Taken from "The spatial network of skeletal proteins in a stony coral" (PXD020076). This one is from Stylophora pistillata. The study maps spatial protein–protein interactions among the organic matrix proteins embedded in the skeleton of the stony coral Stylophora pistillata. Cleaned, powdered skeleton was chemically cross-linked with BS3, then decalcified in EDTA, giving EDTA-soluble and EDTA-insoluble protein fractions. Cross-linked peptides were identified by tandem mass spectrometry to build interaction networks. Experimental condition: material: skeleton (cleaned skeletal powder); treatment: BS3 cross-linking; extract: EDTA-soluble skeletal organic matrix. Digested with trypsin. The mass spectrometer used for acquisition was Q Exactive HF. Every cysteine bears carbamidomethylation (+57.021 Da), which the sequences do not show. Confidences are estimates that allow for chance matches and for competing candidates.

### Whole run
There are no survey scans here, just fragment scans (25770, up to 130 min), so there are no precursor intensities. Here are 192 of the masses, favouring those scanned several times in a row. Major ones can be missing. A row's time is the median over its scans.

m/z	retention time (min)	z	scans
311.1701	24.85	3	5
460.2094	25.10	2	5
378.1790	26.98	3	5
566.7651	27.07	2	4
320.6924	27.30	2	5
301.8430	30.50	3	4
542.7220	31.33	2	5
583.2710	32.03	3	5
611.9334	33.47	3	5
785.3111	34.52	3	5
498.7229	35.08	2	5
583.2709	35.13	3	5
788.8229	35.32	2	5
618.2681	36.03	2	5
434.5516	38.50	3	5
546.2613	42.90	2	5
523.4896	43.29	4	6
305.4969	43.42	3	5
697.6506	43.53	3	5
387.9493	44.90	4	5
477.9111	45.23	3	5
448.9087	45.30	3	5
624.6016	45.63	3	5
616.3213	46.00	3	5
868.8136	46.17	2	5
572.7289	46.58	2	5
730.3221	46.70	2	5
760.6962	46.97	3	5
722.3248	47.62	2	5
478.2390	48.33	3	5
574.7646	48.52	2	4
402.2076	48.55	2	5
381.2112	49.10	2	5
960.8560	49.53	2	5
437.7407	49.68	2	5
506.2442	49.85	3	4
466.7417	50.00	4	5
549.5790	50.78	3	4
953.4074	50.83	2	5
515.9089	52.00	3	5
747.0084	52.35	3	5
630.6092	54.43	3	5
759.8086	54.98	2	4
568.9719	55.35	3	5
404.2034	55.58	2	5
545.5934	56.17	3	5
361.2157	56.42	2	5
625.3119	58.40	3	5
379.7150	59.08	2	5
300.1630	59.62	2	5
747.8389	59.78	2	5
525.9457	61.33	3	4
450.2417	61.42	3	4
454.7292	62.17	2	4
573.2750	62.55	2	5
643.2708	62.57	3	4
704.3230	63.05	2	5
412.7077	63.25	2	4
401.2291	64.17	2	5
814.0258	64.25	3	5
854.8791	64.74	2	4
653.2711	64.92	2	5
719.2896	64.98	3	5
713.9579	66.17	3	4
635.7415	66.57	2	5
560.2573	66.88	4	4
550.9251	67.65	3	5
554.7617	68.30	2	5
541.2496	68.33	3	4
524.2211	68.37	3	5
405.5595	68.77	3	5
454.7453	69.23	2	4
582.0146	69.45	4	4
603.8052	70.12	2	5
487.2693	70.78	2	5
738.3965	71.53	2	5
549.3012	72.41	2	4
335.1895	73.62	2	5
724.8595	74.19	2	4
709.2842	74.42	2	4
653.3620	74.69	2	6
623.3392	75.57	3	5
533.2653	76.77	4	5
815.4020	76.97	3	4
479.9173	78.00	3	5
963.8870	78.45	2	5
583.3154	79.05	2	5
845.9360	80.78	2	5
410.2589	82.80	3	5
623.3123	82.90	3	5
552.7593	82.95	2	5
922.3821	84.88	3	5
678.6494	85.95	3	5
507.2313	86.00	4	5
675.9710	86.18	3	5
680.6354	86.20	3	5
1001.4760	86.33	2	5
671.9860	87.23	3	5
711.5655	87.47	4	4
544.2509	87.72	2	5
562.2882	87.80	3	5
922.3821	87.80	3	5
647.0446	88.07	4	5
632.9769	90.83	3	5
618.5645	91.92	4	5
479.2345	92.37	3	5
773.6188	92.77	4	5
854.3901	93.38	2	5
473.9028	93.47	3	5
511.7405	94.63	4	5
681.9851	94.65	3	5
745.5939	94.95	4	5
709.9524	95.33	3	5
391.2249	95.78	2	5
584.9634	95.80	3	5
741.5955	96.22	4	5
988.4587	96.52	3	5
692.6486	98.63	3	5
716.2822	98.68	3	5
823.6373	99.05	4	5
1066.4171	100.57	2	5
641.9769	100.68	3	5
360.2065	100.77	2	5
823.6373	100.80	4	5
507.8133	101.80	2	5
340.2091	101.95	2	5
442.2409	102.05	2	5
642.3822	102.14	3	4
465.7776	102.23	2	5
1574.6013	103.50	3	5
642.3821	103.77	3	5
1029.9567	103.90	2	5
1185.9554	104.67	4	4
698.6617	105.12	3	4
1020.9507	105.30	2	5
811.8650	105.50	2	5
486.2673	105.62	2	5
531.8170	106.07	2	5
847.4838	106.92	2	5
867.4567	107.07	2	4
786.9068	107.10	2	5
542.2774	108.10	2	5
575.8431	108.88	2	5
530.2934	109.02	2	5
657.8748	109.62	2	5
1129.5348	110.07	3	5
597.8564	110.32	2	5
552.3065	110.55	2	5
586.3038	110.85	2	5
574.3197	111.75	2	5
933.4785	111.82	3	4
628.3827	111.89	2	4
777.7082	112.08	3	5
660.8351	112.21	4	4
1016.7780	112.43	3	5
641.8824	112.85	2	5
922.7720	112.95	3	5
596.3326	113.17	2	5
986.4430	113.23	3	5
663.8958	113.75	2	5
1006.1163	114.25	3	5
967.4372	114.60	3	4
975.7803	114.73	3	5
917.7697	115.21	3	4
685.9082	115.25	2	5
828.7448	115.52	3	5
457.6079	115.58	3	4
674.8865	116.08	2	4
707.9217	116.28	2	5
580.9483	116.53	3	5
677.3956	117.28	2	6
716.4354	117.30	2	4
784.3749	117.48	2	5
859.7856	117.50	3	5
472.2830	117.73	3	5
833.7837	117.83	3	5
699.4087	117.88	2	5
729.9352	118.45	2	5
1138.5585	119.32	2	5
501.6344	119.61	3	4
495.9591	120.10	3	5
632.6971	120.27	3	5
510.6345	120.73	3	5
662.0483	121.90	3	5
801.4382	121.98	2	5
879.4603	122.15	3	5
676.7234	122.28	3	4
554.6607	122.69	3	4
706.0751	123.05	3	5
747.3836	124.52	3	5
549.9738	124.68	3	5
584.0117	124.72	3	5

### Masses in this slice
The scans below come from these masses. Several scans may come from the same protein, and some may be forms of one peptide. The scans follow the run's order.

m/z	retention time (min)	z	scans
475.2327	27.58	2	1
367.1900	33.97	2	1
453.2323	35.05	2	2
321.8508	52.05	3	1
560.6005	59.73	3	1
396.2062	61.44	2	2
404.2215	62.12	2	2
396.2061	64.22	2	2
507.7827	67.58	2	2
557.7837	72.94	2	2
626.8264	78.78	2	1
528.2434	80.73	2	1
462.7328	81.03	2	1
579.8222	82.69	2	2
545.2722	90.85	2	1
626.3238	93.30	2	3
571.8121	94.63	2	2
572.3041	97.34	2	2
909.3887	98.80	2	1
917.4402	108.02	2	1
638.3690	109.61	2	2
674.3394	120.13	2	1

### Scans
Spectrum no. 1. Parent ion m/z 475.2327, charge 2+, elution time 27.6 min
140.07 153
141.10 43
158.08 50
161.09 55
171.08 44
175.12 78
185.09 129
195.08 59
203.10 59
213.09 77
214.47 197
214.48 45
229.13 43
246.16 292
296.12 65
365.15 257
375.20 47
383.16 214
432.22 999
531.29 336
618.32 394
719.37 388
Fragment assignments:
m/z 175.12: y1
m/z 246.16: y2
m/z 375.20: y3
m/z 432.22: y4
m/z 531.29: y5
m/z 618.32: y6
m/z 719.37: y7
m/z 229.13: y2-NH3
m/z 213.09: b2-H2O
m/z 203.10: a2
Suggested sequence: ETTSVGEAR
Confidence: near certain, 99%

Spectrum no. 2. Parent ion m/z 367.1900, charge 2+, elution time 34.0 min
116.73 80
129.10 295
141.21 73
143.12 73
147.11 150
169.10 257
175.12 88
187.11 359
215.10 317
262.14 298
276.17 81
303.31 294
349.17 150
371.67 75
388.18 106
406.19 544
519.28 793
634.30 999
Fragment assignments:
m/z 147.11: y1
m/z 262.14: y2
m/z 349.17: y3
m/z 406.19: y4
m/z 519.28: y5
m/z 634.30: y6
m/z 215.10: b2
m/z 129.10: y1-H2O
m/z 388.18: y4-H2O
m/z 187.11: a2
Suggested sequence: VDLGSDK
Confidence: near certain, 99%

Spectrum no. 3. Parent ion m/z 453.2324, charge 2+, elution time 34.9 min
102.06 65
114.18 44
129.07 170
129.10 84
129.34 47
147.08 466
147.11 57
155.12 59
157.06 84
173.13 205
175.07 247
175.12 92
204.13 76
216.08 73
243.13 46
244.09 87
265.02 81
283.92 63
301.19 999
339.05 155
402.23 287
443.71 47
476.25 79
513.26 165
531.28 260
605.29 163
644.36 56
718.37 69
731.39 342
Fragment assignments:
m/z 147.11: y1
m/z 204.13: y2
m/z 301.19: y3
m/z 402.23: y4
m/z 531.28: y5
m/z 644.36: y6
m/z 731.39: y7
m/z 175.07: b2
m/z 129.10: y1-H2O
m/z 513.26: y5-H2O
m/z 157.06: b2-H2O
m/z 244.09: b3-H2O
m/z 147.08: a2
m/z 243.13: int LE
m/z 102.06: E immonium
Suggested sequence: SSSLETPGK
Confidence: near certain, 99%

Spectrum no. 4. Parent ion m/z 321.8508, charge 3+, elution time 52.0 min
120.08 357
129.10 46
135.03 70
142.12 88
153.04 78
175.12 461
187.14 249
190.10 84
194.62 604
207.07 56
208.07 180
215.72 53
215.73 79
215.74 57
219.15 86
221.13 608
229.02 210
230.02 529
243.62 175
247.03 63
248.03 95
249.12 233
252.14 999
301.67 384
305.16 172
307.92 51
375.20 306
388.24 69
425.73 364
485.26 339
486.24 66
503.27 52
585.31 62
Fragment assignments:
m/z 175.12: y1
m/z 388.24: y3
m/z 194.62: y3(2+)
m/z 503.27: y4
m/z 252.14: y4(2+)
m/z 301.67: y5(2+)
m/z 375.20: y6(2+)
m/z 425.73: y7(2+)
m/z 485.26: y4-H2O
m/z 486.24: y4-NH3
m/z 243.62: y4-NH3(2+)
m/z 585.31: y5-NH3
m/z 187.14: a2
m/z 221.13: int TF-CO
m/z 249.12: int TF
m/z 120.08: F immonium
Suggested sequence: ITFVN[+0.9840]GRR
Confidence: near certain, 99%

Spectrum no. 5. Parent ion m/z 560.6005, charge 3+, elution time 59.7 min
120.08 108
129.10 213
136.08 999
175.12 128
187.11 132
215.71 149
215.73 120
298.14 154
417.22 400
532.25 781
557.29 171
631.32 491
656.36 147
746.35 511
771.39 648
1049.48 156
Fragment assignments:
m/z 175.12: y1
m/z 417.22: y3
m/z 532.25: y4
m/z 631.32: y5
m/z 746.35: y6
m/z 557.29: b5
m/z 656.36: b6
m/z 771.39: b7
m/z 1049.48: b9
m/z 136.08: Y immonium
Suggested sequence: KIEADVDYN[+0.9840]VDNQR
Confidence: very likely, 90%

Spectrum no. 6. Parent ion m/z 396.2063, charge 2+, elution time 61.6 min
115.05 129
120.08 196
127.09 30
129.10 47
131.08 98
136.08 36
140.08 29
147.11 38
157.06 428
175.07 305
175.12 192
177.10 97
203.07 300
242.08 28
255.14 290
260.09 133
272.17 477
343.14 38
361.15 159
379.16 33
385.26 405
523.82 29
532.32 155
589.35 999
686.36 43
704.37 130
Fragment assignments:
m/z 175.12: y1
m/z 272.17: y2
m/z 385.26: y3
m/z 532.32: y4
m/z 589.35: y5
m/z 704.37: y6
m/z 203.07: b2
m/z 260.09: b3
m/z 255.14: y2-NH3
m/z 686.36: y6-H2O
m/z 242.08: b3-H2O
m/z 175.07: a2
m/z 120.08: F immonium
Suggested sequence: SDGFIPR
Confidence: near certain, 99%

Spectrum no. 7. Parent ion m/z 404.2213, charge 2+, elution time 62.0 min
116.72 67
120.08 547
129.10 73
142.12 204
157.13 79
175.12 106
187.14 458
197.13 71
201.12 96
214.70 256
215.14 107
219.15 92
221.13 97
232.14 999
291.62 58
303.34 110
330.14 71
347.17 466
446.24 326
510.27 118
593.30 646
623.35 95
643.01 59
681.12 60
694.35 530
Compared with scan 4, the neutral mass is about 156.10 Da lighter. Shared peaks include scan 4's y1. Shifted by that mass: scan 4's y3 to 232.14 (y2 here), y4 to 347.17 (y3 here).
Fragment assignments:
m/z 175.12: y1
m/z 232.14: y2
m/z 347.17: y3
m/z 446.24: y4
m/z 593.30: y5
m/z 694.35: y6
m/z 215.14: b2
m/z 330.14: y3-NH3
m/z 197.13: b2-H2O
m/z 187.14: a2
m/z 120.08: F immonium
Suggested sequence: ITFVN[+0.9840]GR
Confidence: near certain, 99%

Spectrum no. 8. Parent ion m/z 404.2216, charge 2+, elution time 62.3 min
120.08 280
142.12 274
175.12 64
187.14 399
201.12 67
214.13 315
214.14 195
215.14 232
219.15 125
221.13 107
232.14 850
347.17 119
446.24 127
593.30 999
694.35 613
Same precursor as scan 7 and at about the same time. The peaks in common include scan 7's b2, y1, y2, y3, y4, y5 and y6.
Fragment assignments:
m/z 175.12: y1
m/z 232.14: y2
m/z 347.17: y3
m/z 446.24: y4
m/z 593.30: y5
m/z 694.35: y6
m/z 215.14: b2
m/z 214.13: y2-H2O
m/z 187.14: a2
m/z 120.08: F immonium
Suggested sequence: ITFVN[+0.9840]GR
Confidence: near certain, 99%

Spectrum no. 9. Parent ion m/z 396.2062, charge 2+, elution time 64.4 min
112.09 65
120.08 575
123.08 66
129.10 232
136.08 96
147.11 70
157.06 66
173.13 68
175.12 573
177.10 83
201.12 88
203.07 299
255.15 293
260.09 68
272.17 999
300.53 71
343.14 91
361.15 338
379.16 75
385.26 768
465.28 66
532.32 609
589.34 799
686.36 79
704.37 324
The same precursor as scan 6, but 3 min later. The peaks in common include that scan's b2, b3, y1, y2, y3, y4, y5 and y6.
Fragment assignments:
m/z 175.12: y1
m/z 272.17: y2
m/z 385.26: y3
m/z 532.32: y4
m/z 589.34: y5
m/z 704.37: y6
m/z 203.07: b2
m/z 260.09: b3
m/z 255.15: y2-NH3
m/z 686.36: y6-H2O
m/z 112.09: R-NH3 immonium
m/z 120.08: F immonium
Suggested sequence: SDGFIPR
Confidence: near certain, 99%

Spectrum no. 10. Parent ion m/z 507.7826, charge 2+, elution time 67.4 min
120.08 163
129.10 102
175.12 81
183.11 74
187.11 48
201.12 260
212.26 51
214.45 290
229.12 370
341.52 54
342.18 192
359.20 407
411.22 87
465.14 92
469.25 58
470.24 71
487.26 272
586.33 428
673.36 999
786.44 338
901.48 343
Fragment assignments:
m/z 175.12: y1
m/z 359.20: y3
m/z 487.26: y4
m/z 586.33: y5
m/z 673.36: y6
m/z 786.44: y7
m/z 901.48: y8
m/z 229.12: b2
m/z 342.18: y3-NH3
m/z 469.25: y4-H2O
m/z 470.24: y4-NH3
m/z 411.22: b4-H2O
m/z 201.12: a2
m/z 187.11: int SV
Suggested sequence: LDISVQPSR
Confidence: near certain, 99%

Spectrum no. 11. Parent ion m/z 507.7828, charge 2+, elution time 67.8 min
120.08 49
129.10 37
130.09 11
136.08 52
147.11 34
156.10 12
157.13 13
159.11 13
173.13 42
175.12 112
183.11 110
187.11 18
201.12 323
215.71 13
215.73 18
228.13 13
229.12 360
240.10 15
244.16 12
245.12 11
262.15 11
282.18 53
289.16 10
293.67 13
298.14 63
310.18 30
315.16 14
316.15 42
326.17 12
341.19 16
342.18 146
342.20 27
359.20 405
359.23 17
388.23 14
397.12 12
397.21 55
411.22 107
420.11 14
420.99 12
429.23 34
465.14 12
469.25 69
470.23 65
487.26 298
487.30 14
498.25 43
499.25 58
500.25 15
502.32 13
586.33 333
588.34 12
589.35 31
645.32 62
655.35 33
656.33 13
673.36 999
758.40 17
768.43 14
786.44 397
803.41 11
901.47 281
The same precursor as scan 10 and at about the same time. The peaks in common include that scan's b2, y1, y3, y4, y5, y6, y7 and y8.
Fragment assignments:
m/z 175.12: y1
m/z 262.15: y2
m/z 359.20: y3
m/z 487.26: y4
m/z 586.33: y5
m/z 293.67: y5(2+)
m/z 673.36: y6
m/z 786.44: y7
m/z 901.47: y8
m/z 229.12: b2
m/z 342.20: b3
m/z 429.23: b4
m/z 245.12: y2-NH3
m/z 341.19: y3-H2O
m/z 342.18: y3-NH3
m/z 469.25: y4-H2O
m/z 470.23: y4-NH3
m/z 655.35: y6-H2O
m/z 656.33: y6-NH3
m/z 768.43: y7-H2O
m/z 411.22: b4-H2O
m/z 201.12: a2
m/z 159.11: int SV-CO
m/z 187.11: int SV
m/z 228.13: int VQ
m/z 298.14: int DIS-H2O
m/z 315.16: int SVQ
m/z 316.15: int DIS
Suggested sequence: LDISVQPSR
Confidence: near certain, 99%

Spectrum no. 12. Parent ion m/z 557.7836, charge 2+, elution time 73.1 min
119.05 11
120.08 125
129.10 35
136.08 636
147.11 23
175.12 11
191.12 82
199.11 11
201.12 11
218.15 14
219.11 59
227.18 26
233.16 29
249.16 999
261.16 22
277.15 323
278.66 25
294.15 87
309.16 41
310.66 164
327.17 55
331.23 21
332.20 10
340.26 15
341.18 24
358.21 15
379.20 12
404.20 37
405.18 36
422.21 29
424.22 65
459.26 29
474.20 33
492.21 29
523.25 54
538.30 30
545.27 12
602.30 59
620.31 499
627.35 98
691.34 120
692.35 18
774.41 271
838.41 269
Fragment assignments:
m/z 147.11: y1
m/z 294.15: y2
m/z 422.21: y3
m/z 523.25: y4
m/z 620.31: y5
m/z 310.66: y5(2+)
m/z 691.34: y6
m/z 838.41: y7
m/z 277.15: b2
m/z 424.22: b3
m/z 129.10: y1-H2O
m/z 358.21: y3-CH4SO
m/z 404.20: y3-H2O
m/z 405.18: y3-NH3
m/z 459.26: y4-CH4SO
m/z 602.30: y5-H2O
m/z 278.66: y5-CH4SO(2+)
m/z 627.35: y6-CH4SO
m/z 774.41: y7-CH4SO
m/z 249.16: a2
m/z 191.12: int FA-CO
m/z 199.11: int PT
m/z 219.11: int FA
m/z 233.16: int IF-CO
m/z 261.16: int IF
m/z 309.16: int PTQ-H2O
m/z 327.17: int PTQ
m/z 332.20: int IFA
m/z 474.20: int PTQM[+15.9949]
m/z 120.08: F immonium
m/z 136.08: Y immonium
Suggested sequence: YIFAPTQM[+15.9949]K
Confidence: near certain, 99%

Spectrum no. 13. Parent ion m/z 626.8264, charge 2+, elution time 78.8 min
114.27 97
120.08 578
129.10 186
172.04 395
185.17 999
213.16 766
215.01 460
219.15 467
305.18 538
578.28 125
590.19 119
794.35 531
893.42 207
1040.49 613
Fragment assignments:
m/z 305.18: y3
m/z 578.28: y6
m/z 794.35: y8
m/z 893.42: y9
m/z 1040.49: y10
m/z 213.16: b2
m/z 129.10: y1-H2O
m/z 185.17: a2
m/z 120.08: F immonium
Suggested sequence: LVFVTDSAN[+0.9840]TGK
Confidence: very likely, 90%

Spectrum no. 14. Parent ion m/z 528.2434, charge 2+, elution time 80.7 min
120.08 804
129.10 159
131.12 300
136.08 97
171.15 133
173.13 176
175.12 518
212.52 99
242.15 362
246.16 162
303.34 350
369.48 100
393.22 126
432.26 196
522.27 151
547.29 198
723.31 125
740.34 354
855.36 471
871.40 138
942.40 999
Fragment assignments:
m/z 175.12: y1
m/z 246.16: y2
m/z 393.22: y3
m/z 522.27: y4
m/z 740.34: y5
m/z 855.36: y6
m/z 942.40: y7
m/z 723.31: y5-NH3
m/z 173.13: a2
m/z 120.08: F immonium
Suggested sequence: LSDW[+31.9898]EFAR
Confidence: very likely, 90%

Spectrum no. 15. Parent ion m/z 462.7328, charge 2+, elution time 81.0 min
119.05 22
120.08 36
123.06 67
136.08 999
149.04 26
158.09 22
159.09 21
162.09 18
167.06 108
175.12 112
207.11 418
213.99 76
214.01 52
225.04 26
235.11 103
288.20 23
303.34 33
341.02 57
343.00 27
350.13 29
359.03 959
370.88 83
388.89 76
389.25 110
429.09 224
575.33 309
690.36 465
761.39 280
Fragment assignments:
m/z 175.12: y1
m/z 288.20: y2
m/z 389.25: y3
m/z 575.33: y4
m/z 690.36: y5
m/z 761.39: y6
m/z 235.11: b2
m/z 350.13: b3
m/z 158.09: y1-NH3
m/z 207.11: a2
m/z 136.08: Y immonium
m/z 159.09: W immonium
Suggested sequence: YAN[+0.9840]WTLR
Confidence: near certain, 99%

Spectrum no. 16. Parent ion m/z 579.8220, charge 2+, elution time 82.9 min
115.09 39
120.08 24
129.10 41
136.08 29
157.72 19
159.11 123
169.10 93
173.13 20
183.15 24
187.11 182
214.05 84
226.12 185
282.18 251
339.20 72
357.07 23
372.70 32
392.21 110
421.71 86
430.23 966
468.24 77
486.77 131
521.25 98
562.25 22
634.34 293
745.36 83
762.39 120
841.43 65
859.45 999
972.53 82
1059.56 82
Fragment assignments:
m/z 392.21: y4
m/z 521.25: y5
m/z 634.34: y6
m/z 762.39: y7
m/z 859.45: y8
m/z 430.23: y8(2+)
m/z 972.53: y9
m/z 486.77: y9(2+)
m/z 1059.56: y10
m/z 187.11: b2
m/z 129.10: y1-H2O
m/z 745.36: y7-NH3
m/z 372.70: y7-H2O(2+)
m/z 841.43: y8-H2O
m/z 421.71: y8-NH3(2+)
m/z 169.10: b2-H2O
m/z 282.18: b3-H2O
m/z 159.11: a2
m/z 226.12: int PQ
m/z 339.20: int LPQ
m/z 468.24: int PQLE
Suggested sequence: VSLPQLETGSK
Confidence: near certain, 99%

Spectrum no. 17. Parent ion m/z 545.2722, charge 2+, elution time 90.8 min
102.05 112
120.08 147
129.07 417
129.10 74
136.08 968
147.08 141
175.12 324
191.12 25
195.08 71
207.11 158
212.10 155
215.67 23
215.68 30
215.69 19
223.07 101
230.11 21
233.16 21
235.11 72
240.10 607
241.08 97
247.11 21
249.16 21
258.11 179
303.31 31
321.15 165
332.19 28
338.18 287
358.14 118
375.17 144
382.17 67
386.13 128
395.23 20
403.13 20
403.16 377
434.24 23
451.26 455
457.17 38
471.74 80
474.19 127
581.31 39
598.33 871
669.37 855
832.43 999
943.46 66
Fragment assignments:
m/z 175.12: y1
m/z 338.18: y2
m/z 451.26: y3
m/z 598.33: y4
m/z 669.37: y5
m/z 832.43: y6
m/z 258.11: b2
m/z 321.15: y2-NH3
m/z 434.24: y3-NH3
m/z 581.31: y4-NH3
m/z 943.46: y7-NH3
m/z 240.10: b2-H2O
m/z 241.08: b2-NH3
m/z 403.16: b3-H2O
m/z 474.19: b4-H2O
m/z 102.05: a1
m/z 230.11: a2
m/z 207.11: int YA-CO
m/z 235.11: int YA
m/z 332.19: int AFL
m/z 382.17: int YAF
m/z 120.08: F immonium
m/z 136.08: Y immonium
Suggested sequence: EQYAFLYR
Confidence: near certain, 99%

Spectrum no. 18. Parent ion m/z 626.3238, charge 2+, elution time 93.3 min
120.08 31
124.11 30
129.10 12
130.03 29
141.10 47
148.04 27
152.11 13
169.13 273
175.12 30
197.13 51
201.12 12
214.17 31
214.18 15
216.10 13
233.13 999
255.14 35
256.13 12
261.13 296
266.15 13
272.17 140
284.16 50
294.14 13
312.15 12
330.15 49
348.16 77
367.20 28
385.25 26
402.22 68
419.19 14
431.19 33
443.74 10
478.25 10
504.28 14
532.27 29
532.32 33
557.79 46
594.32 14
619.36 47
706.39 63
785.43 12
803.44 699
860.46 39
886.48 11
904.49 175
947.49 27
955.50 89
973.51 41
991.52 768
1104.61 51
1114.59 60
Fragment assignments:
m/z 175.12: y1
m/z 272.17: y2
m/z 385.25: y3
m/z 532.32: y4
m/z 619.36: y5
m/z 706.39: y6
m/z 803.44: y7
m/z 402.22: y7(2+)
m/z 904.49: y8
m/z 991.52: y9
m/z 1104.61: y10
m/z 261.13: b2
m/z 348.16: b3
m/z 255.14: y2-NH3
m/z 785.43: y7-H2O
m/z 886.48: y8-H2O
m/z 443.74: y8-H2O(2+)
m/z 973.51: y9-H2O
m/z 197.13: b2-CH4SO
m/z 284.16: b3-CH4SO
m/z 330.15: b3-H2O
m/z 431.19: b4-H2O
m/z 233.13: a2
m/z 594.32: precursor-CH4SO(2+)
m/z 201.12: int IS
m/z 419.19: int PSSF
m/z 532.27: int PSSFI
m/z 120.08: F immonium
Suggested sequence: M[+15.9949]ISTPSSFIPR
Confidence: near certain, 99%

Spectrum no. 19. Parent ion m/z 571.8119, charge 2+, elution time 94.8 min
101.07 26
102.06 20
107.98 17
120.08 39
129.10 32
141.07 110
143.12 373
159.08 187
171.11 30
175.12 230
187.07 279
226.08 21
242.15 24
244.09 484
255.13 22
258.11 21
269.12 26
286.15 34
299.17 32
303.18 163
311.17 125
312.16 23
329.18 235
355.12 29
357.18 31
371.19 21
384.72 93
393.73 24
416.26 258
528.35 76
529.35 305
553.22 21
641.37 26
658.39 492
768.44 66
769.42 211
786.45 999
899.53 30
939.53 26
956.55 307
Fragment assignments:
m/z 175.12: y1
m/z 303.18: y2
m/z 416.26: y3
m/z 529.35: y4
m/z 658.39: y5
m/z 786.45: y6
m/z 393.73: y6(2+)
m/z 899.53: y7
m/z 956.55: y8
m/z 187.07: b2
m/z 244.09: b3
m/z 357.18: b4
m/z 286.15: y2-NH3
m/z 768.44: y6-H2O
m/z 769.42: y6-NH3
m/z 384.72: y6-H2O(2+)
m/z 939.53: y8-NH3
m/z 226.08: b3-H2O
m/z 159.08: a2
m/z 329.18: a4
m/z 143.12: int GI-CO
m/z 171.11: int GI
m/z 242.15: int IQ
m/z 258.11: int QE
m/z 299.17: int GIQ
m/z 371.19: int IQE
m/z 101.07: Q immonium
m/z 102.06: E immonium
Suggested sequence: GEGIQELLQR
Confidence: near certain, 99%

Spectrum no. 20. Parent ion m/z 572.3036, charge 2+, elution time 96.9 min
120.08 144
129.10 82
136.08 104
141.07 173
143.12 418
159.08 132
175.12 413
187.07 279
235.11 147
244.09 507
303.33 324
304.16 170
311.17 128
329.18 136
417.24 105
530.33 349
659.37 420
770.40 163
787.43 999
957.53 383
Compared with scan 19, the neutral mass is about 0.98 Da heavier. Recurring here: that scan's b2, b3 and y1. Moved by the same mass: that scan's y2 to 304.16, y3 to 417.24, y4 to 530.33, y5 to 659.37, y6 to 787.43.
Fragment assignments:
m/z 175.12: y1
m/z 304.16: y2
m/z 417.24: y3
m/z 530.33: y4
m/z 659.37: y5
m/z 787.43: y6
m/z 957.53: y8
m/z 187.07: b2
m/z 244.09: b3
m/z 770.40: y6-NH3
m/z 159.08: a2
Suggested sequence: GEGIQELLQ[+0.9840]R
Confidence: near certain, 99%

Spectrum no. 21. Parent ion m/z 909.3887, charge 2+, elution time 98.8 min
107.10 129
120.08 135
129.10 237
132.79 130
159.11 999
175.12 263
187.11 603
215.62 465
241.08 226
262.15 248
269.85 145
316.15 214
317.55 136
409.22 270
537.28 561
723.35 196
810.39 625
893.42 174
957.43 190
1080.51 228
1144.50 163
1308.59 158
Fragment assignments:
m/z 175.12: y1
m/z 262.15: y2
m/z 409.22: y3
m/z 537.28: y4
m/z 723.35: y5
m/z 810.39: y6
m/z 957.43: y7
m/z 187.11: b2
m/z 316.15: b3
m/z 893.42: y7-CH4SO
m/z 159.11: a2
m/z 120.08: F immonium
Suggested sequence: SVEEN[+0.9840]NWM[+15.9949]SWQFSR isolated at M+1
Confidence: toss-up, 55%
Could also be: SVEENN[+0.9840]WM[+15.9949]SWQFSR isolated at M+1, long shot, 20%; SVEENNWM[+15.9949]SWQFSR isolated at M+2, long shot, 15%
Either deamidation, or the instrument picked a heavier isotope.

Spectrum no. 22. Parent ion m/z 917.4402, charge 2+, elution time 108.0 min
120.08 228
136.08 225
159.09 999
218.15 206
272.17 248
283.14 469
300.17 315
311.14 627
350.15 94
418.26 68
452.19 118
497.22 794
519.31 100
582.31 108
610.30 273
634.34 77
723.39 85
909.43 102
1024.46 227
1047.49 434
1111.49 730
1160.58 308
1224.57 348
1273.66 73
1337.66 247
Fragment assignments:
m/z 218.15: y2
m/z 418.26: y4
m/z 519.31: y5
m/z 634.34: y6
m/z 909.43: y8
m/z 1024.46: y9
m/z 1111.49: y10
m/z 1224.57: y11
m/z 1337.66: y12
m/z 311.14: b2
m/z 497.22: b3
m/z 610.30: b4
m/z 723.39: b5
m/z 1047.49: y10-CH4SO
m/z 1160.58: y11-CH4SO
m/z 1273.66: y12-CH4SO
m/z 283.14: a2
m/z 582.31: a4
m/z 272.17: int WL-CO
m/z 300.17: int WL
m/z 350.15: int YW
m/z 120.08: F immonium
m/z 136.08: Y immonium
m/z 159.09: W immonium
Suggested sequence: FYWLISDQM[+15.9949]DTTVAK
Confidence: near certain, 99%

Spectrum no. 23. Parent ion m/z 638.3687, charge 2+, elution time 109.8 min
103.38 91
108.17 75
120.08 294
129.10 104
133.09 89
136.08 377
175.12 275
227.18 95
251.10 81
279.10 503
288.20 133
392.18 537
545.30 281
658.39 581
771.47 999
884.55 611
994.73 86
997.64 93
Fragment assignments:
m/z 175.12: y1
m/z 288.20: y2
m/z 545.30: y4
m/z 658.39: y5
m/z 771.47: y6
m/z 884.55: y7
m/z 997.64: y8
m/z 279.10: b2
m/z 392.18: b3
m/z 251.10: a2
m/z 227.18: int II
m/z 136.08: Y immonium
Suggested sequence: YDIILIQEIR
Confidence: near certain, 99%

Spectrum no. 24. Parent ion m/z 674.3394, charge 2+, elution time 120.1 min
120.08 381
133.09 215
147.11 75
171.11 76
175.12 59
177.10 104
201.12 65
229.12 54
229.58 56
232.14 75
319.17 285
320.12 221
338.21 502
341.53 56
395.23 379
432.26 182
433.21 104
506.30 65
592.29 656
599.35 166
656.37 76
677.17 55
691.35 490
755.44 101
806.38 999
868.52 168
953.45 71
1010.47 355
Fragment assignments:
m/z 175.12: y1
m/z 232.14: y2
m/z 319.17: y3
m/z 432.26: y4
m/z 592.29: y5
m/z 691.35: y6
m/z 806.38: y7
m/z 953.45: y8
m/z 1010.47: y9
m/z 338.21: b3
m/z 395.23: b4
m/z 171.11: int LG
m/z 201.12: int LS
m/z 320.12: int GFD
m/z 433.21: int LGFD
m/z 120.08: F immonium
Suggested sequence: [-17.0265]-QILGFDVCLSGR
Confidence: near certain, 99%

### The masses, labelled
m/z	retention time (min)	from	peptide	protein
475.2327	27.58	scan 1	ETTSVGEAR	DNASE1L3
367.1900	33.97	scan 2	VDLGSDK	PTPRD
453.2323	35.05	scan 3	SSSLETPGK	Mdga2
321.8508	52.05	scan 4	ITFVN[+0.9840]GRR	Vitellogenin (A0A2B4SSW5)
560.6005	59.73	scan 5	KIEADVDYN[+0.9840]VDNQR	Vitellogenin (A0A2B4SSW5)
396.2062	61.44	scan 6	SDGFIPR	Vitellogenin (A0A2B4SSW5)
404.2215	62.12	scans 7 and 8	ITFVN[+0.9840]GR	Vitellogenin (A0A2B4SSW5)
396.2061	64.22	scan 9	SDGFIPR	Vitellogenin (A0A2B4SSW5)
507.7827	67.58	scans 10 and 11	LDISVQPSR	Vitellogenin (A0A2B4SSW5)
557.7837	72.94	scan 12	YIFAPTQM[+15.9949]K	Vitellogenin (A0A2B4SSW5)
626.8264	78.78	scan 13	LVFVTDSAN[+0.9840]TGK	Prss12
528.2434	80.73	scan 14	LSDW[+31.9898]EFAR	Vitellogenin (A0A2B4SSW5)
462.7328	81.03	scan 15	YAN[+0.9840]WTLR	Vitellogenin (A0A2B4SSW5)
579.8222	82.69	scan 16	VSLPQLETGSK	Vitellogenin (A0A2B4SSW5)
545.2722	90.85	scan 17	EQYAFLYR	DNASE1L3
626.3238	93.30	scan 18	M[+15.9949]ISTPSSFIPR	Vitellogenin (A0A2B4SSW5)
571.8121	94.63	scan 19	GEGIQELLQR	Vitellogenin (A0A2B4SSW5)
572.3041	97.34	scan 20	GEGIQELLQ[+0.9840]R	Vitellogenin (A0A2B4SSW5)
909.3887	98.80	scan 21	SVEEN[+0.9840]NWM[+15.9949]SWQFSR isolated at M+1 (uncertain)	Vitellogenin (A0A2B4SSW5)
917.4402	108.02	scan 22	FYWLISDQM[+15.9949]DTTVAK	DNASE1L3
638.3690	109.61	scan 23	YDIILIQEIR	DNASE1L3
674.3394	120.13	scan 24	[-17.0265]-QILGFDVCLSGR	Vitellogenin (A0A2B4SSW5)

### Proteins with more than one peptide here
- Scans 1, 17, 22 and 23: 4 peptides of Deoxyribonuclease gamma (DNASE1L3, A0A2B4STH0). These scans cover residues 110-119, 158-165, 267-281 and 403-411 of its 495 residues.
- Scans 4, 5, 6, 7, 8, 9, 10, 11, 12, 14, 15, 16, 18, 19, 20, 21 and 24: 13 peptides of Vitellogenin (AWC38_SpisGene2954, A0A2B4SSW5). These scans cover residues 117-125, 192-205, 514-524, 550-559, 730-740, 829-835, 905-912, 1032-1043, 1063-1071, 1108-1121, 1212-1219 and 1257-1263 of its 1551 residues.